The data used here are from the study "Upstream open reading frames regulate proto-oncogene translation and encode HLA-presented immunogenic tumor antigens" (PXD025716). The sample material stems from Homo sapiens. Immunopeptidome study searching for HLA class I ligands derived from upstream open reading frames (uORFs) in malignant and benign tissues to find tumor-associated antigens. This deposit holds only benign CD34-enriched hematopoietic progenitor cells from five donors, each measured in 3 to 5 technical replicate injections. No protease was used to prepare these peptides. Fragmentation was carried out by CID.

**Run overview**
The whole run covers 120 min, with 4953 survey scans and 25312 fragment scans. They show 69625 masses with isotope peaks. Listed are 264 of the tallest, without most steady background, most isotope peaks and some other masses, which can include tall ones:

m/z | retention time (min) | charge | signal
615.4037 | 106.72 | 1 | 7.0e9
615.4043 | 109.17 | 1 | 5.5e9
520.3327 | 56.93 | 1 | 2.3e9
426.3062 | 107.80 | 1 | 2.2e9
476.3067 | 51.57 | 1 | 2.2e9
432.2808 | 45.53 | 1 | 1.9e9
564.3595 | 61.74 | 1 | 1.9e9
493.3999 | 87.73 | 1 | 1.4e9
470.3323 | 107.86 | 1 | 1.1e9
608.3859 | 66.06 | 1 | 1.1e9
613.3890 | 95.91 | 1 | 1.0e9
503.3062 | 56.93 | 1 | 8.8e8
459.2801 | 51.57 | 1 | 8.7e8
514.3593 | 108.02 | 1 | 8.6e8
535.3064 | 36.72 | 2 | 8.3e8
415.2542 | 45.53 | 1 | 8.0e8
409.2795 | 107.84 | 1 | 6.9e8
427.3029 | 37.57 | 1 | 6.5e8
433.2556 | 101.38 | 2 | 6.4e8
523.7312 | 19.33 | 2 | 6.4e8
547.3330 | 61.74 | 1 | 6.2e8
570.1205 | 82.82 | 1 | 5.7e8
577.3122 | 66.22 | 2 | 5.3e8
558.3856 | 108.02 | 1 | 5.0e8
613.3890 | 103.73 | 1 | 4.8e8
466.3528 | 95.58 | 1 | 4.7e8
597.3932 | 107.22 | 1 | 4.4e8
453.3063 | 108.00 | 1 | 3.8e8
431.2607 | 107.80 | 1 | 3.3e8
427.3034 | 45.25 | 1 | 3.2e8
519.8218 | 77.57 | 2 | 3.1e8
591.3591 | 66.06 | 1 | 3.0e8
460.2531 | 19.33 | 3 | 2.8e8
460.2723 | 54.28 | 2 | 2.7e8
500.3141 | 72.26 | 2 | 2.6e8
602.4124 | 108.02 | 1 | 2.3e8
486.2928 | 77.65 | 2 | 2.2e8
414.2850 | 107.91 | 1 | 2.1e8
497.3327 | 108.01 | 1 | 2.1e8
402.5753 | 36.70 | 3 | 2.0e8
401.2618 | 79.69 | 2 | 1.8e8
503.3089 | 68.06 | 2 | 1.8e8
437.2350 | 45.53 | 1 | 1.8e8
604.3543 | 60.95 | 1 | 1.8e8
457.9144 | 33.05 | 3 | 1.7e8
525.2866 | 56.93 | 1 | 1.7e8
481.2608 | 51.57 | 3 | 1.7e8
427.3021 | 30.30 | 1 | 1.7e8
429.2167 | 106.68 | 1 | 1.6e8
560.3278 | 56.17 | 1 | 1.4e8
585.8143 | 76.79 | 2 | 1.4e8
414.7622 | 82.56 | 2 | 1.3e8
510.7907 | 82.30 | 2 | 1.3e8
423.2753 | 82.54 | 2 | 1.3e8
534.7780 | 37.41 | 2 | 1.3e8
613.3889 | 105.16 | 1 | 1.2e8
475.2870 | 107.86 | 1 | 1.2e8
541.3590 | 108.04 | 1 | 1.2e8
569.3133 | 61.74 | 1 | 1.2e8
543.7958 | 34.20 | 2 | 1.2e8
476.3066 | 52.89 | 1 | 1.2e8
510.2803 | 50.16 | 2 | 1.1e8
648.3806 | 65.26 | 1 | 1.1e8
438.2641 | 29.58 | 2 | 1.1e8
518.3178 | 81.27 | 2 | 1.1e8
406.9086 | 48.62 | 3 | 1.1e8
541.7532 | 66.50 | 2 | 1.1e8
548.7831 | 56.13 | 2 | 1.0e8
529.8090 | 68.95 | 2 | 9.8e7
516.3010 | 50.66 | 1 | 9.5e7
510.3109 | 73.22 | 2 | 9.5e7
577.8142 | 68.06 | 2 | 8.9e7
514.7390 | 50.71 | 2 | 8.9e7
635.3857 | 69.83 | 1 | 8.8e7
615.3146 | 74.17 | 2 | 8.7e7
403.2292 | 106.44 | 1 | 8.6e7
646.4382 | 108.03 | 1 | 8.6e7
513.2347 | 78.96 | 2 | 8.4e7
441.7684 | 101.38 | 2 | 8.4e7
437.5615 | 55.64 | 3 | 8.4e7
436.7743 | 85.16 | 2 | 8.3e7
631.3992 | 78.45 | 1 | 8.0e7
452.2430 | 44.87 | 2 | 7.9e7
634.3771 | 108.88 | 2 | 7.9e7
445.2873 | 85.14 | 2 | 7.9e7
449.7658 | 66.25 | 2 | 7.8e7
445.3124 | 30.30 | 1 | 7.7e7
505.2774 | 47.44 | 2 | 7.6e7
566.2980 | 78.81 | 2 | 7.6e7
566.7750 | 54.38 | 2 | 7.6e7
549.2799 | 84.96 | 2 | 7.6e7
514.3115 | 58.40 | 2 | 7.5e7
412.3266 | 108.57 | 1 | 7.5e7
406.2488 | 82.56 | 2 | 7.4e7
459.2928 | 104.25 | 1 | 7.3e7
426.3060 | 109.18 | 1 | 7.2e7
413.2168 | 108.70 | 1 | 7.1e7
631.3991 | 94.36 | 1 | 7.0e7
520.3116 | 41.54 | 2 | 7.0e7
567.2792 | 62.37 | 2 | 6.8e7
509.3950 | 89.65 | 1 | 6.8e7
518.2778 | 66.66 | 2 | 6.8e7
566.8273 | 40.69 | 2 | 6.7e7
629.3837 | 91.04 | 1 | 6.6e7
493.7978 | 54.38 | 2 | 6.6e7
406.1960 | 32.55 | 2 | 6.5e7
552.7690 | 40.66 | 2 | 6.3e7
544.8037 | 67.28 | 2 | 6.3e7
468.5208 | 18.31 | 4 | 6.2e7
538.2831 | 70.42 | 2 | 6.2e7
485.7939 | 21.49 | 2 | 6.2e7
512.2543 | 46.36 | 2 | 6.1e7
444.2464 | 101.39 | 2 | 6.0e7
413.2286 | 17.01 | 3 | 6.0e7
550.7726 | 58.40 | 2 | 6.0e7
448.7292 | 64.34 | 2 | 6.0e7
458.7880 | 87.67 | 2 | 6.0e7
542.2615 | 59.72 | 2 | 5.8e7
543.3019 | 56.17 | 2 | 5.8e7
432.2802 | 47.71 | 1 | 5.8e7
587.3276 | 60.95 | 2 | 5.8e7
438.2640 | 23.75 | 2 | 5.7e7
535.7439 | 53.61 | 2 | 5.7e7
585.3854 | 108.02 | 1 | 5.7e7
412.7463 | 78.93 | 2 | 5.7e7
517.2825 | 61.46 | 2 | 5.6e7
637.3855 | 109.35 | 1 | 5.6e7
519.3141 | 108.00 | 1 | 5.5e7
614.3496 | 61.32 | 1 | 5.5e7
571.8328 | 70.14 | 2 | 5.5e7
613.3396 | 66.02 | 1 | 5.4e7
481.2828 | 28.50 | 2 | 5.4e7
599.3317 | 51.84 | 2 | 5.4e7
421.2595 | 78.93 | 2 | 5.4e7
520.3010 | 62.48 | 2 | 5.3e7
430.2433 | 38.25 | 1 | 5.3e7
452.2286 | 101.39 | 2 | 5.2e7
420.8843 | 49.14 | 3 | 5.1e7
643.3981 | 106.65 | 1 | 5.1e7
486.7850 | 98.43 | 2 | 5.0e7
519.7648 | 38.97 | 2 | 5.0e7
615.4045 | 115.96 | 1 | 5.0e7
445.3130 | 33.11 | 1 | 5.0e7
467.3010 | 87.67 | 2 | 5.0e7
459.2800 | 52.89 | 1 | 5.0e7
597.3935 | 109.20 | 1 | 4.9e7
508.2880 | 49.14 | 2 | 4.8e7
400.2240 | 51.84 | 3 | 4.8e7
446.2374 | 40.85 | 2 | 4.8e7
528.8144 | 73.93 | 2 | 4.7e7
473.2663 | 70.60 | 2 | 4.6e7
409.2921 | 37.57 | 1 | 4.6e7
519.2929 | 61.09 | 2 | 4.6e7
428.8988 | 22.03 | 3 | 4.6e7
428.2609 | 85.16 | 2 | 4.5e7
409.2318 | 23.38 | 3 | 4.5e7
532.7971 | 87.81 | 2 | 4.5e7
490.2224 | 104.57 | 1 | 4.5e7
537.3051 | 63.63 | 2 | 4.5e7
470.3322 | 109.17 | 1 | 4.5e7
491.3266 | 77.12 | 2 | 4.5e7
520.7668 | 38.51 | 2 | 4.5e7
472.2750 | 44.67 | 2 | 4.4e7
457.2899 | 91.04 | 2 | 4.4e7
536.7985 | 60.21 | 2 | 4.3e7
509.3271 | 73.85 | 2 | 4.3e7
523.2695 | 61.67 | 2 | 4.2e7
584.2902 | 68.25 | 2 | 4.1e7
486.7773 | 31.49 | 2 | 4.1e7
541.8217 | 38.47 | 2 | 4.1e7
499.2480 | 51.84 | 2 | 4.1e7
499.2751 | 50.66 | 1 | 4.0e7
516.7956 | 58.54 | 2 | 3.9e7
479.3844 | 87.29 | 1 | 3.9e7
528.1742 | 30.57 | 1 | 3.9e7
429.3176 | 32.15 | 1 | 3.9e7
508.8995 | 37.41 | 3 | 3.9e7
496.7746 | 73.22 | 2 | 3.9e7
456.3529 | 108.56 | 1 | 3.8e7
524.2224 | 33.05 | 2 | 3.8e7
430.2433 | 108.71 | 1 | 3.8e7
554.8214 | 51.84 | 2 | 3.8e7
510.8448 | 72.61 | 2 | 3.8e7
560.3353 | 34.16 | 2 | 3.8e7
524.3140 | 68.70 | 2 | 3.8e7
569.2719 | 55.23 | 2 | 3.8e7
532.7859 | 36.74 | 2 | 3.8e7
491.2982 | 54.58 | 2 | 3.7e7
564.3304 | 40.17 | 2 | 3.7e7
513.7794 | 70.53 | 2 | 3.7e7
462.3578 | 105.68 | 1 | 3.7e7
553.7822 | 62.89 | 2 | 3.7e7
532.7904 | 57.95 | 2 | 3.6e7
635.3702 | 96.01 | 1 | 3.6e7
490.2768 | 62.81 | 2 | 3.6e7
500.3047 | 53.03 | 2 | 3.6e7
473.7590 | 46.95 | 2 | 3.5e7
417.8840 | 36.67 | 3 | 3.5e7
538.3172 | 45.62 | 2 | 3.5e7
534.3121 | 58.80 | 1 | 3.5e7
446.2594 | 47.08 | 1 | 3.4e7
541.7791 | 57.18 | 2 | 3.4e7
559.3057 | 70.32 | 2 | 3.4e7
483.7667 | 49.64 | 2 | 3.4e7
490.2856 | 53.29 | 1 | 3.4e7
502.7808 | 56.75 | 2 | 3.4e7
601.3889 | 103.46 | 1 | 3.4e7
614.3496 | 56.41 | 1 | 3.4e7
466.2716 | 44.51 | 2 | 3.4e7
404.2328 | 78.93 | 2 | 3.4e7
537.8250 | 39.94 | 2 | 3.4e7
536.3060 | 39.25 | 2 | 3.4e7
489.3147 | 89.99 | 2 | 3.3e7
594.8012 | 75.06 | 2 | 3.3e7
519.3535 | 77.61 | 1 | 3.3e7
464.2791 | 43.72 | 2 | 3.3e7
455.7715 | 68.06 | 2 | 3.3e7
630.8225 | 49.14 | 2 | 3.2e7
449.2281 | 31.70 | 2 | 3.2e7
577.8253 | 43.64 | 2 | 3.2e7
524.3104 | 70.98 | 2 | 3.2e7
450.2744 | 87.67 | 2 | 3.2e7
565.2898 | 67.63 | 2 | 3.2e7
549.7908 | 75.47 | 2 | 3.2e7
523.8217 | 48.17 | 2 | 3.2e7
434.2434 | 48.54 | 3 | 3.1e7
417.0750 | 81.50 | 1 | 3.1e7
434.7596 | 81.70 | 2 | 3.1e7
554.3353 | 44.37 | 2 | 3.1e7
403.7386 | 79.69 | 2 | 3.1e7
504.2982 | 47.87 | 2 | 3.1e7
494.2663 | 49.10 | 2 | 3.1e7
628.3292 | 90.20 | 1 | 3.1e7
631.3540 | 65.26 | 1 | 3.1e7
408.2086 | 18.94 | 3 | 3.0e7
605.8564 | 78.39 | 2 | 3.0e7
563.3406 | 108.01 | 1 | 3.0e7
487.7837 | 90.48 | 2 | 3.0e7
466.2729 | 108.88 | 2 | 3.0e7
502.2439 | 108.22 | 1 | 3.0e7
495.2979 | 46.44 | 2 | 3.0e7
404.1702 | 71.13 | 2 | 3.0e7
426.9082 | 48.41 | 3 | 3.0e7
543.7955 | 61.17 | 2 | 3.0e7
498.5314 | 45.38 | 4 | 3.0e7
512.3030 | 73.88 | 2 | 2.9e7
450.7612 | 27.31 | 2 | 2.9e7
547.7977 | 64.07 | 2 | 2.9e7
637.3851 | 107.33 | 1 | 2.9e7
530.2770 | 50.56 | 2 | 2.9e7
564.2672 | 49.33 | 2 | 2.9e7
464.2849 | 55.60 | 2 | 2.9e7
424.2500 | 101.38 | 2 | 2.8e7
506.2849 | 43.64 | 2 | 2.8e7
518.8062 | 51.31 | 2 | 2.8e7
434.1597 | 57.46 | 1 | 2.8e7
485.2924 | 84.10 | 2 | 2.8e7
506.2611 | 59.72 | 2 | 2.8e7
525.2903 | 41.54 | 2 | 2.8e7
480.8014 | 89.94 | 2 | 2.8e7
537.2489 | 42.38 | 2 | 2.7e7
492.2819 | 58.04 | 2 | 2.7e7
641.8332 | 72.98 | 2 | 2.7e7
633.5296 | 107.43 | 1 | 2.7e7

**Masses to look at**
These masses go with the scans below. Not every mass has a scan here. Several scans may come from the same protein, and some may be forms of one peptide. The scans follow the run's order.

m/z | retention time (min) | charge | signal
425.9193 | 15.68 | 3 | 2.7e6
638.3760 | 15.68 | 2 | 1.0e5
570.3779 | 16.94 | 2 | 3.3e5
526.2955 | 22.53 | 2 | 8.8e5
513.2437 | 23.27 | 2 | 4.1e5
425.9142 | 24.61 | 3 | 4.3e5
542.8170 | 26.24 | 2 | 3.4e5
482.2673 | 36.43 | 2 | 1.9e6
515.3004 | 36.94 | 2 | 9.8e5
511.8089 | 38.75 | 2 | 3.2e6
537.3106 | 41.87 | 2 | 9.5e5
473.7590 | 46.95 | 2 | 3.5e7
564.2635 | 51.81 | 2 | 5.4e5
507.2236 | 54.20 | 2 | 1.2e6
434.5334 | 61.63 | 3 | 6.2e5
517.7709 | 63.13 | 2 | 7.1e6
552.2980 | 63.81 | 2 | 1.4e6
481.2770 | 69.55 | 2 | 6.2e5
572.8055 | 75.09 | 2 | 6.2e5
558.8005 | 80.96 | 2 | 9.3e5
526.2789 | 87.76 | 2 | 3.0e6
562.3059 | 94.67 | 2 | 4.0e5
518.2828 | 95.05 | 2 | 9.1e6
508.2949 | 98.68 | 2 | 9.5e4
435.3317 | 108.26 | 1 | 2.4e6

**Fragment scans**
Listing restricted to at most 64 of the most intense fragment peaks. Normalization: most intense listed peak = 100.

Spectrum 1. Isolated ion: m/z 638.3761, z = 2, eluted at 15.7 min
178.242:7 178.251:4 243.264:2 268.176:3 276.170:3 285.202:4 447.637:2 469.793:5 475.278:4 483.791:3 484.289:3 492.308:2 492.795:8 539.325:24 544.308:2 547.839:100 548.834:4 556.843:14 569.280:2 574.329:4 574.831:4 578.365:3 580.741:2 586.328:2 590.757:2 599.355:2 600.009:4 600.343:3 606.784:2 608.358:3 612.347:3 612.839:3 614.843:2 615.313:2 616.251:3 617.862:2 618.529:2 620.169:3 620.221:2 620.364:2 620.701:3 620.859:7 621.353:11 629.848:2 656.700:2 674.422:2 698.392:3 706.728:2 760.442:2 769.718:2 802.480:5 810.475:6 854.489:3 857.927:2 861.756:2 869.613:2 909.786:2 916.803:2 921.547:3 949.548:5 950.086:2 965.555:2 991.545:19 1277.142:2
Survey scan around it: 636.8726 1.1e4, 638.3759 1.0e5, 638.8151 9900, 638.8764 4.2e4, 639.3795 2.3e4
Top candidate: KRHRIQFKY
How sure: confident, 99%
Annotated peaks:
698.392,y5
854.489,y6
991.545,y7
574.329,y8 2+
285.202,b2
578.365,b4
483.791,b7 2+
547.839,b8 2+
268.176,b2-NH3
674.422,b5-NH3
802.480,b6-NH3
949.548,b7-NH3
475.278,b7-NH3 2+
539.325,b8-NH3 2+
276.170,int FK
484.289,b7 2+ isotope
574.831,y8 2+ isotope

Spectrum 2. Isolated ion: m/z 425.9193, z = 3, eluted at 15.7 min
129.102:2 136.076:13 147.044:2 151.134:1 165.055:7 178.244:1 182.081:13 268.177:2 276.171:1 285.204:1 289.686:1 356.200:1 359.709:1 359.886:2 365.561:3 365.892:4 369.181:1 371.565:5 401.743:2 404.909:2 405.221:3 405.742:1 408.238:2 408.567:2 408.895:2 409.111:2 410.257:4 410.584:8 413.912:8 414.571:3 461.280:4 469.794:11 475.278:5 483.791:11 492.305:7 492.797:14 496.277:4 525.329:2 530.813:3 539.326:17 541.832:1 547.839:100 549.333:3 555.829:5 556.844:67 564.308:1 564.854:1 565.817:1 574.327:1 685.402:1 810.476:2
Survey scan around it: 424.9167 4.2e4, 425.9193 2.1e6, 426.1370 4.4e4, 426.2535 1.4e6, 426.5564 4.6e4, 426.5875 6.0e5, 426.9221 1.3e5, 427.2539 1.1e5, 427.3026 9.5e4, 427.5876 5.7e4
The same neutral mass as scan 1, at another charge and at about the same time. Shared peaks include scan 1's b2, b7 2+, b8 2+ and y8 2+.
Top candidate: KRHRIQFKY
How sure: confident, 99%
Annotated peaks:
182.081,y1
496.277,y7 2+
574.327,y8 2+
285.204,b2
289.686,b4 2+
410.257,b6 2+
483.791,b7 2+
547.839,b8 2+
565.817,y8-NH3 2+
268.177,b2-NH3
401.743,b6-NH3 2+
475.278,b7-NH3 2+
539.326,b8-NH3 2+
276.171,int FK
136.076,Imm-Y

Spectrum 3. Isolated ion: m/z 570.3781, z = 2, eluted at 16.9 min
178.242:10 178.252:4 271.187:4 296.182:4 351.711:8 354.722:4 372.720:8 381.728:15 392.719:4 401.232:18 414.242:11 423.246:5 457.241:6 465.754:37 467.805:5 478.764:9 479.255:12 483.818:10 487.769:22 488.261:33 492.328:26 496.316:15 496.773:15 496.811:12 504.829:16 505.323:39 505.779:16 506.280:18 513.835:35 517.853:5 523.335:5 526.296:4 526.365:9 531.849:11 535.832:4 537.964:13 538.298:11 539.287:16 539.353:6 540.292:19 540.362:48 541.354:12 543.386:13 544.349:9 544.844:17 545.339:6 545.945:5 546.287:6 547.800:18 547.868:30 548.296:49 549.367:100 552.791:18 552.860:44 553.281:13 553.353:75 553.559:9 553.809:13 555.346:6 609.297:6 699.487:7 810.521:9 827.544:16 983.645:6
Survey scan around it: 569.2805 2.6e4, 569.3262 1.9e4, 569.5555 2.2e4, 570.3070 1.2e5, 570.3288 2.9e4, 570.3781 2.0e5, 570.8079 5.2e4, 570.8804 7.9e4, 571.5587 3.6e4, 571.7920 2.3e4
Top candidate: RRQRKLLGL
How sure: probable, 90%
Annotated peaks:
543.386,y5
699.487,y6
827.544,y7
983.645,y8
492.328,y8 2+
504.829,b8 2+
526.365,y5-NH3
810.521,y7-NH3
483.818,y8-NH3 2+
296.182,b2-NH3
354.722,b5-NH3 2+
467.805,b7-NH3 2+
496.316,b8-NH3 2+

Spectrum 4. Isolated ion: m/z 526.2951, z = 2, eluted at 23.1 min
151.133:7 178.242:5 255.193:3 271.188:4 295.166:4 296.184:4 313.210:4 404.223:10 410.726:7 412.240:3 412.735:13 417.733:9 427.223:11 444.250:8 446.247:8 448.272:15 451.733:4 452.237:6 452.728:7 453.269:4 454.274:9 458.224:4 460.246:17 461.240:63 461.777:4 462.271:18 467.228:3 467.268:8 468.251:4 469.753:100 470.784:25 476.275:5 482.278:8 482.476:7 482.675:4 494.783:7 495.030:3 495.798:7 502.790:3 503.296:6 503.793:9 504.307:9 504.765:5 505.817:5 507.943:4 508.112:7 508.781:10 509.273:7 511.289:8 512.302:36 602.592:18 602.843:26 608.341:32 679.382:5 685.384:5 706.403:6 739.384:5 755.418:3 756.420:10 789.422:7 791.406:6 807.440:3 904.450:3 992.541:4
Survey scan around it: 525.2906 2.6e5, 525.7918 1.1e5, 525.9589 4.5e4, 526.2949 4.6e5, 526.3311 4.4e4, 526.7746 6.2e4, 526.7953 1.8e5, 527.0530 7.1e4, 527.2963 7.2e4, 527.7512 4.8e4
Top candidate: RRMPPPANL
How sure: probable, 90%
Annotated peaks:
511.289,y5
608.341,y6
739.384,y7
313.210,b2
444.250,b3
296.184,b2-NH3
427.223,b3-NH3
789.422,b7-NH3
452.237,b8-NH3 2+

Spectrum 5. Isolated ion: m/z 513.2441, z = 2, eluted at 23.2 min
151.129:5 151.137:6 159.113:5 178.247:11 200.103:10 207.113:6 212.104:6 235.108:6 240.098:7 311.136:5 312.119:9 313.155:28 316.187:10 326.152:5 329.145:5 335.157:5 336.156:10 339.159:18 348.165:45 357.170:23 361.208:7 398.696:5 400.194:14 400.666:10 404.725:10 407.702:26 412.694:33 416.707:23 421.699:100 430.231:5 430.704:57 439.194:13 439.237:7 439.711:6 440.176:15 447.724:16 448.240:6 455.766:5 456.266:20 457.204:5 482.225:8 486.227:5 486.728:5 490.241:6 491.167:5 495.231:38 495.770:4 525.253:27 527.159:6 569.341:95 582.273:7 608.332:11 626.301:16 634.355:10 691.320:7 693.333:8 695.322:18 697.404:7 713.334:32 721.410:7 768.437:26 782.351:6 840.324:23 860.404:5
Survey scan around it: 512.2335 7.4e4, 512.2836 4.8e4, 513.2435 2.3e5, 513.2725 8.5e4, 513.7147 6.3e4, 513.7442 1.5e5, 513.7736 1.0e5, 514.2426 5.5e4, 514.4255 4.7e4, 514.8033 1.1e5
Top candidate: SRSGHTSFF
How sure: confident, 99%
Annotated peaks:
313.155,y2
400.194,y3
695.322,y6
348.165,y6 2+
782.351,y7
525.253,b5
626.301,b6
713.334,b7
357.170,b7 2+
860.404,b8
430.704,b8 2+
339.159,y6-H2O 2+
421.699,b8-H2O 2+
336.156,int TSF

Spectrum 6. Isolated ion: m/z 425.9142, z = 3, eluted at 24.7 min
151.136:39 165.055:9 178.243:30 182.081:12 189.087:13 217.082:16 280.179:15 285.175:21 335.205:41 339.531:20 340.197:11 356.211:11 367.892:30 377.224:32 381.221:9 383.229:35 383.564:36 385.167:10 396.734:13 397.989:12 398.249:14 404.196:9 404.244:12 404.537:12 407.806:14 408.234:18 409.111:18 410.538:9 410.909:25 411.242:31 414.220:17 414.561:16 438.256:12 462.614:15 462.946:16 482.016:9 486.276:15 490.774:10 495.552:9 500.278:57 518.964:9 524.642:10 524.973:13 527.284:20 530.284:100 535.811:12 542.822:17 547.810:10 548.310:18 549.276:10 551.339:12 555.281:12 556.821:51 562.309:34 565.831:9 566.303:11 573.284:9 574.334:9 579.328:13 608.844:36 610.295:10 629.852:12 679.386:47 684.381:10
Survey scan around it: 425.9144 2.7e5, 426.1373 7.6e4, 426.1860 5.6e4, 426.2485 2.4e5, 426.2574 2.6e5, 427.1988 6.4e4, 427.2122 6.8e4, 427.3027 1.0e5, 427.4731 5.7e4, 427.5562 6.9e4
Top candidate: unassigned

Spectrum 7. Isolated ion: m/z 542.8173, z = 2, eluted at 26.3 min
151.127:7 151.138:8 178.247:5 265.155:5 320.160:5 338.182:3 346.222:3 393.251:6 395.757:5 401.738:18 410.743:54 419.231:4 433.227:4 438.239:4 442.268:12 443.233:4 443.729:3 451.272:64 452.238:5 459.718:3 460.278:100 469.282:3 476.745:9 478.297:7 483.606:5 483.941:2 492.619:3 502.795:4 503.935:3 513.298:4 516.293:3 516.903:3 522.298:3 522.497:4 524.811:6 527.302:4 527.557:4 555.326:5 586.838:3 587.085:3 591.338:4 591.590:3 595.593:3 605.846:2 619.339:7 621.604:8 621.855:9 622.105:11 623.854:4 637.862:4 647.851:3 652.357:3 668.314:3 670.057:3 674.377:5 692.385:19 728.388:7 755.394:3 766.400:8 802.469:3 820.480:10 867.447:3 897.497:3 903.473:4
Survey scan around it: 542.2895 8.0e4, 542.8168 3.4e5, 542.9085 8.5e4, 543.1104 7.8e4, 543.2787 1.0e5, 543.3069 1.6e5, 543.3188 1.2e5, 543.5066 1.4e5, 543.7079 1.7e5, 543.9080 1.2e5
Top candidate: ERVGLHKVF
How sure: confident, 99%
Annotated peaks:
265.155,y2
393.251,y3
478.297,y8 2+
555.326,b5
692.385,b6
820.480,b7
410.743,b7 2+
460.278,b8 2+
674.377,b6-H2O
338.182,b6-NH3 2+
802.469,b7-H2O
401.738,b7-H2O 2+
451.272,b8-H2O 2+

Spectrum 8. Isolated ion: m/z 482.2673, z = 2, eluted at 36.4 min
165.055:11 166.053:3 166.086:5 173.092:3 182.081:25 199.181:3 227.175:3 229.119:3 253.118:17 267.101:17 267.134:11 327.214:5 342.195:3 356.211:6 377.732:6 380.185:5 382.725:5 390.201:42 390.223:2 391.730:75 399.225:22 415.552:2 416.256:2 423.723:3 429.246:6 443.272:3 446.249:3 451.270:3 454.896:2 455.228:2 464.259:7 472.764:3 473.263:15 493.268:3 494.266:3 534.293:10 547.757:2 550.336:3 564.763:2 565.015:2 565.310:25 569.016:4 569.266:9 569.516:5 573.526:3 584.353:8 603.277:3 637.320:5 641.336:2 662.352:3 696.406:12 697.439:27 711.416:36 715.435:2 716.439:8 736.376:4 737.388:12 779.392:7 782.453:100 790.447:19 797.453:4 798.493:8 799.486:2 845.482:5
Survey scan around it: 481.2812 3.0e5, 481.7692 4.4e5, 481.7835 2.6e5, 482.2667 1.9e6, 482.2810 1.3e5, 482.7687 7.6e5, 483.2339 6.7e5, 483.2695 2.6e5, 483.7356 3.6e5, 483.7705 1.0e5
Top candidate: ARVPSSLAY
How sure: confident, 99%
Annotated peaks:
182.081,y1
253.118,y2
637.320,y6
327.214,b3
711.416,b7
356.211,b7 2+
782.453,b8
391.730,b8 2+
382.725,b8-H2O 2+
473.263,p-H2O 2+
Further peaks fit a co-eluting peptide: ATKQPGITF (2+, m/z 481.77): y1 166.086, b2 173.092, y2 267.134, b4 429.246, y5 534.293, y6 662.352, b7 696.406, y7 790.447, b8 797.453

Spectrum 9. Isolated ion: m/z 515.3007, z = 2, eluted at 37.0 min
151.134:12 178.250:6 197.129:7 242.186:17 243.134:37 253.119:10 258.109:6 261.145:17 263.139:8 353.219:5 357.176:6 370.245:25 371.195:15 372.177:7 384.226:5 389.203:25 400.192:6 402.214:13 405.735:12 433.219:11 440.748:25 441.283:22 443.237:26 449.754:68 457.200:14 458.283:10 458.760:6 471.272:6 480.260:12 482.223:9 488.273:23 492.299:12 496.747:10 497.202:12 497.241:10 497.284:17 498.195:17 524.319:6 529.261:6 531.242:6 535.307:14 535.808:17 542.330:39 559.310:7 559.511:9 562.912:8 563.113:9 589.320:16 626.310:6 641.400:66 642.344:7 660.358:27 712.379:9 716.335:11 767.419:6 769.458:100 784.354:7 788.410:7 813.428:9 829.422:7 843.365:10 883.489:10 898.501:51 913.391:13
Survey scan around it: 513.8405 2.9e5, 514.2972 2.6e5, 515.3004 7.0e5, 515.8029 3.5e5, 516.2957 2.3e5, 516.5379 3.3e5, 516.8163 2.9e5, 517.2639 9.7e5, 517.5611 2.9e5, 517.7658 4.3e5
Top candidate: KLQATVQEL
How sure: confident, 99%
Annotated peaks:
261.145,y2
389.203,y3
488.273,y4
589.320,y5
660.358,y6
788.410,y7
242.186,b2
370.245,b3
441.283,b4
542.330,b5
641.400,b6
769.458,b7
898.501,b8
449.754,b8 2+
243.134,y2-H2O
371.195,y3-H2O
372.177,y3-NH3
642.344,y6-H2O
883.489,y8-H2O
353.219,b3-NH3
524.319,b5-H2O
440.748,b8-H2O 2+
258.109,int QE
357.176,int VQE

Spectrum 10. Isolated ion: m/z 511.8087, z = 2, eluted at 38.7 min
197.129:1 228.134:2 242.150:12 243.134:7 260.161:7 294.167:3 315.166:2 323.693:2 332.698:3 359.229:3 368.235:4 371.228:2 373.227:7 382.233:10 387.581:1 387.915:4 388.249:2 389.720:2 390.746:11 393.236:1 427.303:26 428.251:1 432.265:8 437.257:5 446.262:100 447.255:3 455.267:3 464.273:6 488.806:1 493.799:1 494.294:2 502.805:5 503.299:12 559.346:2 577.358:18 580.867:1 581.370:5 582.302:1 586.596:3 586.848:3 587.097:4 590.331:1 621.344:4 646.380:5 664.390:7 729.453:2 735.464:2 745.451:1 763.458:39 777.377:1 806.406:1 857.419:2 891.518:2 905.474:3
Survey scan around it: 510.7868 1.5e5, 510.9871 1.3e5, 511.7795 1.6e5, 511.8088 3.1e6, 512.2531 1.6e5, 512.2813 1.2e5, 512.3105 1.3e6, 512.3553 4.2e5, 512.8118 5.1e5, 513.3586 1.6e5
Top candidate: HRVALSVQL
How sure: confident, 99%
Annotated peaks:
260.161,y2
359.229,y3
446.262,y4
559.346,y5
729.453,y7
294.167,b2
393.236,b3
464.273,b4
577.358,b5
664.390,b6
332.698,b6 2+
763.458,b7
382.233,b7 2+
891.518,b8
242.150,y2-H2O
243.134,y2-NH3
428.251,y4-H2O
646.380,b6-H2O
323.693,b6-H2O 2+
745.451,b7-H2O
373.227,b7-H2O 2+
437.257,b8-H2O 2+
735.464,a7
502.805,p-H2O 2+
503.299,p-NH3 2+
228.134,int VQ
315.166,int SVQ
371.228,int VALS

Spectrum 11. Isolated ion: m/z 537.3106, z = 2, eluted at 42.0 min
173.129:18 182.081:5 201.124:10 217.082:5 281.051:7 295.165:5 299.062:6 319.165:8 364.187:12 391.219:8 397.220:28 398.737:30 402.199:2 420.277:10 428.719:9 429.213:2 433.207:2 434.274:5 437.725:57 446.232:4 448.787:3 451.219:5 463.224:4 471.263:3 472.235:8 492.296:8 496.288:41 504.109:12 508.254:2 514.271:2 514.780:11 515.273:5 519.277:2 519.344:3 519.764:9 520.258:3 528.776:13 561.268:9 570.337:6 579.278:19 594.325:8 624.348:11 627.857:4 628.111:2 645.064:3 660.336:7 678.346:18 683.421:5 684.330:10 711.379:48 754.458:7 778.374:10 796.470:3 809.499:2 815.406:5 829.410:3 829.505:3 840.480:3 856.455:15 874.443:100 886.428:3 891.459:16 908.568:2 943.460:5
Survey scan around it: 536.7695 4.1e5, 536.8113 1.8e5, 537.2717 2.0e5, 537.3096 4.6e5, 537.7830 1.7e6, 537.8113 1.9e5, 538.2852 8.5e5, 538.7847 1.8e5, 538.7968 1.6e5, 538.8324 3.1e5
Top candidate: GRLKDIALGM
How sure: probable, 90%
Annotated peaks:
570.337,b5
683.421,b6
754.458,b7
434.274,b8 2+
Further peaks fit a co-eluting peptide: SLYSQVHQI (2+, m/z 537.78): b2 201.124, b3 364.187, y3 397.220, b4 451.219, y4 496.288, b5 579.278, y5 624.348, b6 678.346, y6 711.379, b7 815.406, y7 874.443, b8 943.460

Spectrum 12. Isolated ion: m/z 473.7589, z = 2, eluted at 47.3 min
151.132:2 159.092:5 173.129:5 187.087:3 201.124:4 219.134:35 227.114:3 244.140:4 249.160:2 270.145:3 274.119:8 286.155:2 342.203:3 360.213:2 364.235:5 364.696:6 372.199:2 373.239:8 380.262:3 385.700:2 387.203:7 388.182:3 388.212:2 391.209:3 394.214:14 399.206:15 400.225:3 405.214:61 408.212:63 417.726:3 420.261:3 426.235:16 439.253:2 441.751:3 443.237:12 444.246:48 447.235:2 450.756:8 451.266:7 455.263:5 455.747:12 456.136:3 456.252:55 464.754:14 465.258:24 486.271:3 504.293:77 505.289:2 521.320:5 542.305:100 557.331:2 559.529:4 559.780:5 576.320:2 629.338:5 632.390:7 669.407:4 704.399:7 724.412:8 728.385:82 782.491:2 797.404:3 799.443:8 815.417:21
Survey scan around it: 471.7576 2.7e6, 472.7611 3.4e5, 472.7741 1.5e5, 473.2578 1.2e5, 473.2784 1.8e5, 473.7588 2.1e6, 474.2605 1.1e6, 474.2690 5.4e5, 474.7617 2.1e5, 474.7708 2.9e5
Top candidate: GRSAAVWSL
How sure: confident, 99%
Annotated peaks:
219.134,y2
405.214,y3
372.199,b4
443.237,b5
542.305,b6
728.385,b7
364.696,b7 2+
815.417,b8
408.212,b8 2+
201.124,y2-H2O
387.203,y3-H2O
486.271,y4-H2O
797.404,b8-H2O
399.206,b8-H2O 2+
464.754,p-H2O 2+
244.140,int RS
274.119,int WS
286.155,int VW
159.092,Imm-W

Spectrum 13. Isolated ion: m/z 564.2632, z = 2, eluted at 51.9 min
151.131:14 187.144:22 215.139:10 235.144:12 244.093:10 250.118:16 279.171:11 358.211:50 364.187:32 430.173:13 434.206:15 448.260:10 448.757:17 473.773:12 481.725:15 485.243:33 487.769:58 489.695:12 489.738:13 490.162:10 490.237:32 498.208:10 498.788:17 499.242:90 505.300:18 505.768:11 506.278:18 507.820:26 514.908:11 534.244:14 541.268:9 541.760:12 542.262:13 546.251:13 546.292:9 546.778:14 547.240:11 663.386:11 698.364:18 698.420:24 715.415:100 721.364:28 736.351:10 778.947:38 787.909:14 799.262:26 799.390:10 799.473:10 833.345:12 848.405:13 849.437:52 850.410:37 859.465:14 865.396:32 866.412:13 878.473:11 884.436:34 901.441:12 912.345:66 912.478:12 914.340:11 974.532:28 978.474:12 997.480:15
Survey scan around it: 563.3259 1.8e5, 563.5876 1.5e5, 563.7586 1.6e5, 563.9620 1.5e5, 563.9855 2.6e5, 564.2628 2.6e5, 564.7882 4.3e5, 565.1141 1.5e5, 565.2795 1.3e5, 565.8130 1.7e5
Top candidate: NEWSYVAKM
How sure: probable, 90%
Annotated peaks:
448.260,y4
884.436,y7
244.093,b2
430.173,b3
978.474,b8
489.738,b8 2+
434.206,y7-NH3 2+
833.345,b7-NH3

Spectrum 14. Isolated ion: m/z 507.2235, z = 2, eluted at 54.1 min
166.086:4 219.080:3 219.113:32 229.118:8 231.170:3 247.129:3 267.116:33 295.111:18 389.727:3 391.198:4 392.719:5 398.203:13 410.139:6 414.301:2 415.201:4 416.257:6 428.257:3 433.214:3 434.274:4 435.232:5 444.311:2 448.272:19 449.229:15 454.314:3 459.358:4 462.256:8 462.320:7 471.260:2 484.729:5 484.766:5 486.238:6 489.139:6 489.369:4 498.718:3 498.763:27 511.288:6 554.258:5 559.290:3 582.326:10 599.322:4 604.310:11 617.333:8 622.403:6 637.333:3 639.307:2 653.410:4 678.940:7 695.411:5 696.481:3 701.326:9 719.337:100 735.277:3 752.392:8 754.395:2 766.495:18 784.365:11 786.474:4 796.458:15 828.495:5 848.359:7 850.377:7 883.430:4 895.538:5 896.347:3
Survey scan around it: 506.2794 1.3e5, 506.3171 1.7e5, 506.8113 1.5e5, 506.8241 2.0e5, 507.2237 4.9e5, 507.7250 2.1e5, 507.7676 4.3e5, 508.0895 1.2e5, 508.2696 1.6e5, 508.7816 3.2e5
Top candidate: YMDTSHLF
How sure: confident, 99%
Annotated peaks:
166.086,y1
604.310,y5
719.337,y6
850.377,y7
295.111,b2
410.139,b3
735.277,b6
848.359,b7
701.326,y6-H2O
267.116,a2
Further peaks fit a co-eluting peptide: SMTLAIHEI (2+, m/z 507.77): b2 219.080, y3 398.203, b4 433.214, y4 511.288, y5 582.326, b6 617.333, y6 695.411, b7 754.395, y7 796.458, b8 883.430

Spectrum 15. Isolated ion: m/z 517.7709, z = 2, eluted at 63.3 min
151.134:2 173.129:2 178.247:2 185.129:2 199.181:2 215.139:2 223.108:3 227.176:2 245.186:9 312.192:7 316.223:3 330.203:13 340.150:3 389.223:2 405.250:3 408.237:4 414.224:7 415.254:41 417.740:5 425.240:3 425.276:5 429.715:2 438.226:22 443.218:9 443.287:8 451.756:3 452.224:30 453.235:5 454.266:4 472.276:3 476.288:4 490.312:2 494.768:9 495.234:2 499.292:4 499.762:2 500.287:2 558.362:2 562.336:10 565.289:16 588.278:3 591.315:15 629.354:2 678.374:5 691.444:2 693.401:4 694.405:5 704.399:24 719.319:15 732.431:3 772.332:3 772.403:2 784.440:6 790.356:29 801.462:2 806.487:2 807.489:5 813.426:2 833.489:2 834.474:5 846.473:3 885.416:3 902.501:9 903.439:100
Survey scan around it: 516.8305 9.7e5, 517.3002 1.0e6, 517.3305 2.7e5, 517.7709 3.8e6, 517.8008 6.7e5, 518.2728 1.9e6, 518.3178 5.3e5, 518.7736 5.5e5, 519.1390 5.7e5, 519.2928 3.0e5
Top candidate: SYSHIMALI
How sure: confident, 99%
Annotated peaks:
245.186,y2
316.223,y3
784.440,y7
588.278,b5
719.319,b6
790.356,b7
903.439,b8
452.224,b8 2+
227.176,y2-H2O
443.218,b8-H2O 2+
223.108,a2
185.129,int AL

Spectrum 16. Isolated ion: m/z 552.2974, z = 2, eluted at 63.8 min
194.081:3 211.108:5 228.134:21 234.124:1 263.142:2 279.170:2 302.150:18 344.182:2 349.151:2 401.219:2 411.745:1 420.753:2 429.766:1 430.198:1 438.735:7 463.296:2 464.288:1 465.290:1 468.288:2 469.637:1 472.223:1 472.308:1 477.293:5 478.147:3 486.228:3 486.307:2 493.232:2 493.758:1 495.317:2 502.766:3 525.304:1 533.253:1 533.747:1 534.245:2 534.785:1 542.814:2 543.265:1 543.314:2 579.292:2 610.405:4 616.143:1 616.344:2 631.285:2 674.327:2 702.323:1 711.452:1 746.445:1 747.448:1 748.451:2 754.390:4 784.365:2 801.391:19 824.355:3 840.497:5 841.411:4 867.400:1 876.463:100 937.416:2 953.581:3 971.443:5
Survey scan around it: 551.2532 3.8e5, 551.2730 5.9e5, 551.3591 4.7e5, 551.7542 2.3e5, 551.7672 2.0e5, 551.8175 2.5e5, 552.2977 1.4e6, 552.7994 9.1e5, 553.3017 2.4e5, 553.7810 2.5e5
Top candidate: VQPSLFYHL
How sure: probable, 90%
Annotated peaks:
579.292,y4
876.463,y7
438.735,y7 2+
502.766,y8 2+
228.134,b2
525.304,b5
493.758,y8-H2O 2+
211.108,b2-NH3

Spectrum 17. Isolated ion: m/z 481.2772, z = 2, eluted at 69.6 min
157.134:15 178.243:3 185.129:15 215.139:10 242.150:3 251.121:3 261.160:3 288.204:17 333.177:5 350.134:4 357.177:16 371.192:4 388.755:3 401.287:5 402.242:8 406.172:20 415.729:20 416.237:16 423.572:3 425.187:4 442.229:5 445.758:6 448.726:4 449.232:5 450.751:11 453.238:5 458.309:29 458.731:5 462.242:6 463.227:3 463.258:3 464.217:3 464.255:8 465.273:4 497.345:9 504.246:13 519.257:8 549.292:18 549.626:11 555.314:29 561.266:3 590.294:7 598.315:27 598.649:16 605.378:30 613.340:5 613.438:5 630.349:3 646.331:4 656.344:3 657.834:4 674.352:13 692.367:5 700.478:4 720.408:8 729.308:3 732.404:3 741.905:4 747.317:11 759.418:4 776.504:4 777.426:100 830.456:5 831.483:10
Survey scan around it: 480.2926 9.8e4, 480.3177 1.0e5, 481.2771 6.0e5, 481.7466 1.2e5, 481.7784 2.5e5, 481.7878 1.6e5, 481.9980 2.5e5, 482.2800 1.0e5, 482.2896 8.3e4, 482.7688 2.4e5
Top candidate: ALGDFGIRL
How sure: confident, 99%
Annotated peaks:
288.204,y2
401.287,y3
458.309,y4
605.378,y5
720.408,y6
777.426,y7
445.758,y8 2+
185.129,b2
242.150,b3
357.177,b4
504.246,b5
561.266,b6
674.352,b7
830.456,b8
415.729,b8 2+
759.418,y7-H2O
656.344,b7-H2O
157.134,a2

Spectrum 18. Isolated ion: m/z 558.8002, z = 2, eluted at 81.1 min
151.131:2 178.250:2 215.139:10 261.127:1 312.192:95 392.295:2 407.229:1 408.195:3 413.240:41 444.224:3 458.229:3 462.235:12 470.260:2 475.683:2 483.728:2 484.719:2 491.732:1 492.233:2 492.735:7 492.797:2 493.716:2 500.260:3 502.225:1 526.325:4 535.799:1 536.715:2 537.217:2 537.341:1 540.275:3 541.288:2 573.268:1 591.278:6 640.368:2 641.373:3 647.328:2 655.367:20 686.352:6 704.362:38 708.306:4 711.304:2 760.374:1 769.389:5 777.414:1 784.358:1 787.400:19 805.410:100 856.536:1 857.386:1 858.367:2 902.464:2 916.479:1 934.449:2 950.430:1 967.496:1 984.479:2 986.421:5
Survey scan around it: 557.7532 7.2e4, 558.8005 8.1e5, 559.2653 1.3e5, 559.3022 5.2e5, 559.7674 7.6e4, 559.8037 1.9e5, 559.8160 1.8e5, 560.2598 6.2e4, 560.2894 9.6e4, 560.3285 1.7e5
Top candidate: SLGGFEITPPV
How sure: confident, 99%
Annotated peaks:
215.139,y2
312.192,y3
413.240,y4
526.325,y5
655.367,y6
916.479,y9
462.235,b5
591.278,b6
704.362,b7
805.410,b8
902.464,b9
444.224,b5-H2O
573.268,b6-H2O
686.352,b7-H2O
787.400,b8-H2O
777.414,a8

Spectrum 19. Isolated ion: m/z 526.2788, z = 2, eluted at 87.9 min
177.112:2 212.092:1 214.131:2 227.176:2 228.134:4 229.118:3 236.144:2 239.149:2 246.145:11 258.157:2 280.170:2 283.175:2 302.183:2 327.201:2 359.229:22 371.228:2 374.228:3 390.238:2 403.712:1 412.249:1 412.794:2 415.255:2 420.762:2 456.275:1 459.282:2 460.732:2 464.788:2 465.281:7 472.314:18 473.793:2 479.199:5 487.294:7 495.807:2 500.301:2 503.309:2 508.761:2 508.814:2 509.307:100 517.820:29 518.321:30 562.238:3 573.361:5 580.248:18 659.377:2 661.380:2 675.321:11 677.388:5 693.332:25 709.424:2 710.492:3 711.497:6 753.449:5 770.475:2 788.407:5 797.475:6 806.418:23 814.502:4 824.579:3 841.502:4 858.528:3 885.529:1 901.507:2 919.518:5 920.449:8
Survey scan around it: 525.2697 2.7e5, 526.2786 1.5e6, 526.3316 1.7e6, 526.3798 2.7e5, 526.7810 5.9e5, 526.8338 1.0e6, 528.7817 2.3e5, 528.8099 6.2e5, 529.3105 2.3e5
Top candidate: SLMM[Oxidation]TIINL
How sure: possible, 55%
Alternatives: SLM[Oxidation]MTIINL (possible, 40%)
Annotated peaks for the leading candidate:
246.145,y2
359.229,y3
472.314,y4
573.361,y5
479.199,b4
580.248,b5
693.332,b6
806.418,b7
228.134,y2-H2O
229.118,y2-NH3
562.238,b5-H2O
675.321,b6-H2O
788.407,b7-H2O
Further peaks fit a co-eluting peptide: YLITSVELL (2+, m/z 525.81): y3 374.228, b3 390.238, y6 661.380, b6 677.388, b8 919.518

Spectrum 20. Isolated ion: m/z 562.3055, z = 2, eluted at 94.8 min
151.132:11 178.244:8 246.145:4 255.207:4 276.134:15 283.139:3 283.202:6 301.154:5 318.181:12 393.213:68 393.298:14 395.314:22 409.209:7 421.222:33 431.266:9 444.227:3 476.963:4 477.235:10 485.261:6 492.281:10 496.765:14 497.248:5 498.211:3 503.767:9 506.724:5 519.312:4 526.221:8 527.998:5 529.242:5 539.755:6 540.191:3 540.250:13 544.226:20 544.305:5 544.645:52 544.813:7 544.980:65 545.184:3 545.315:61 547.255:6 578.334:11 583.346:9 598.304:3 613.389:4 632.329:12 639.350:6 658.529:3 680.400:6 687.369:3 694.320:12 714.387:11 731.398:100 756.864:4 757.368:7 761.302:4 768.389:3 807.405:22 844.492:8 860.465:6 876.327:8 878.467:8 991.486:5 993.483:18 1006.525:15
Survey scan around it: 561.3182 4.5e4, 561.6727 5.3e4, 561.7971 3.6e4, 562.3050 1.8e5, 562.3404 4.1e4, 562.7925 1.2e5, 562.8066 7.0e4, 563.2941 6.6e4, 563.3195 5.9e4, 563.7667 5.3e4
Top candidate: LLEEFVFQV
How sure: confident, 99%
Annotated peaks:
246.145,y2
393.213,y3
492.281,y4
639.350,y5
768.389,y6
485.261,b4
632.329,b5
731.398,b6
878.467,b7
1006.525,b8

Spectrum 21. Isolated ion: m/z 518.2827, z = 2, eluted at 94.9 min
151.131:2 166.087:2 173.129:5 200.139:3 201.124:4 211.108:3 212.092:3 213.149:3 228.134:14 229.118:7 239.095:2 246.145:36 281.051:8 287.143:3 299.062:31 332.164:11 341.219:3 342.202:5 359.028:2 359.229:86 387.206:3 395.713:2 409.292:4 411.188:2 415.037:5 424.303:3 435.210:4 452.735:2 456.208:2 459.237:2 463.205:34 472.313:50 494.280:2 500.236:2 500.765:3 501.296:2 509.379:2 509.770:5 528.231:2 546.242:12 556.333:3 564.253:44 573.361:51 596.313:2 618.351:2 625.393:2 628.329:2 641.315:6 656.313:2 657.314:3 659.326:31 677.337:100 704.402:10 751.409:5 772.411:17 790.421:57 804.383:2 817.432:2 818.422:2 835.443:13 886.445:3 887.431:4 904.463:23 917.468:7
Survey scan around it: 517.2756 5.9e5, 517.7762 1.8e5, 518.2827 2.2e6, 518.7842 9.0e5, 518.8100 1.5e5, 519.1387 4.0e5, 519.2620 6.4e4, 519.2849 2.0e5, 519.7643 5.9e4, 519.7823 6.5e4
Top candidate: SLMMTIINL
How sure: confident, 99%
Annotated peaks:
246.145,y2
359.229,y3
472.313,y4
573.361,y5
704.402,y6
835.443,y7
201.124,b2
332.164,b3
463.205,b4
564.253,b5
677.337,b6
790.421,b7
904.463,b8
228.134,y2-H2O
229.118,y2-NH3
341.219,y3-H2O
342.202,y3-NH3
556.333,y5-NH3
817.432,y7-H2O
818.422,y7-NH3
546.242,b5-H2O
659.326,b6-H2O
772.411,b7-H2O
886.445,b8-H2O
887.431,b8-NH3
173.129,a2
435.210,a4
509.770,p-NH3 2+

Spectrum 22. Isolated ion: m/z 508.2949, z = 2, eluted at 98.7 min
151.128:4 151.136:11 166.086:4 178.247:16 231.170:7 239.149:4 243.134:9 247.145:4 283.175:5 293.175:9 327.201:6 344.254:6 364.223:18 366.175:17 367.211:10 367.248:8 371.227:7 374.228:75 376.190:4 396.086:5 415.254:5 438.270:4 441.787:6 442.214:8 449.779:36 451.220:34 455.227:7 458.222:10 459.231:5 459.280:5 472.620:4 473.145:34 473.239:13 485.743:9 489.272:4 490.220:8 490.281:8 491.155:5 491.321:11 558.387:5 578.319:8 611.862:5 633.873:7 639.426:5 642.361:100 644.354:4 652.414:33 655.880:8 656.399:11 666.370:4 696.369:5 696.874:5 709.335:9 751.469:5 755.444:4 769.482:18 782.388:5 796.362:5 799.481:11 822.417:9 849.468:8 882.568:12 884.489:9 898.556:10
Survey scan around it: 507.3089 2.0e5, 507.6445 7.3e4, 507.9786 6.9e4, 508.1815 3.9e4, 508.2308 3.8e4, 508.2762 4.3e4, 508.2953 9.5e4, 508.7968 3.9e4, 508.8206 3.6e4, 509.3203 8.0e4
Top candidate: NLPIGFLEL
How sure: possible, 50%
Annotated peaks:
374.228,y3
578.319,y5
438.270,b4
642.361,b6
755.444,b7
884.489,b8
243.134,y2-H2O

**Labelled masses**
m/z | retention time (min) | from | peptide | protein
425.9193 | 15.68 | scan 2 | KRHRIQFKY | TOP2A
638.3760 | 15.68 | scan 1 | KRHRIQFKY | TOP2A
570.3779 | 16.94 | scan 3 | RRQRKLLGL | TOP2A
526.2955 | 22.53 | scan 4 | RRMPPPANL | PRRC2C (or a close relative)
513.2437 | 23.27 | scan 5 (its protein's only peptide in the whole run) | SRSGHTSFF | NDEL1 (rests on one peptide)
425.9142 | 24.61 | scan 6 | unknown | -
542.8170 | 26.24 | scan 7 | ERVGLHKVF | TOP2A
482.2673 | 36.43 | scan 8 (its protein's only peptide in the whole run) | ARVPSSLAY | INCENP (rests on one peptide)
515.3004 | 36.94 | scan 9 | KLQATVQEL | CORO1A
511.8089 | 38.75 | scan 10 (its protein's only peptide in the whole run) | HRVALSVQL | SHARPIN (rests on one peptide)
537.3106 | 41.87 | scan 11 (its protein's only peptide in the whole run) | GRLKDIALGM | SNAP29 (rests on one peptide)
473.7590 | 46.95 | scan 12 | GRSAAVWSL | PIM1
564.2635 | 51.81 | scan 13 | NEWSYVAKM | KLHL9
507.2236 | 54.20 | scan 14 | YMDTSHLF | PRRC2C
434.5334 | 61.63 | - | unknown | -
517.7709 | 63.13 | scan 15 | SYSHIMALI | FDPS
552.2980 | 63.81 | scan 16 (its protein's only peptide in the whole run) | VQPSLFYHL | MAP3K6 (rests on one peptide)
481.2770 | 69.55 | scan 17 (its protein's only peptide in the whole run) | ALGDFGIRL | NLRP3 (rests on one peptide)
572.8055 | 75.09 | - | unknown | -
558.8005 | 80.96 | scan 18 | SLGGFEITPPV | NPM1
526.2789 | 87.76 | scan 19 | SLMM[Oxidation]TIINL (site uncertain) | TOP2A
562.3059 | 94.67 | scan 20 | LLEEFVFQV | INTS15
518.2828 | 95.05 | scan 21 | SLMMTIINL | TOP2A
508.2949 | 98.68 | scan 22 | NLPIGFLEL (only a guess) | INTS15, if the peptide is right
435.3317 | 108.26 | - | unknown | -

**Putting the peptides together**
- Scans 1, 2, 3, 7, 19 and 21: 4 peptides of DNA topoisomerase 2-alpha (TOP2A, P11388). These scans cover residues 632-640, 672-680, 763-771 and 981-989 of its 1531 residues.
- Scans 4 and 14: 2 peptides of Protein PRRC2C (PRRC2C, Q9Y520). These scans cover residues 52-60 and 2391-2398 of its 2896 residues. 1 of the peptides could also come from a close relative.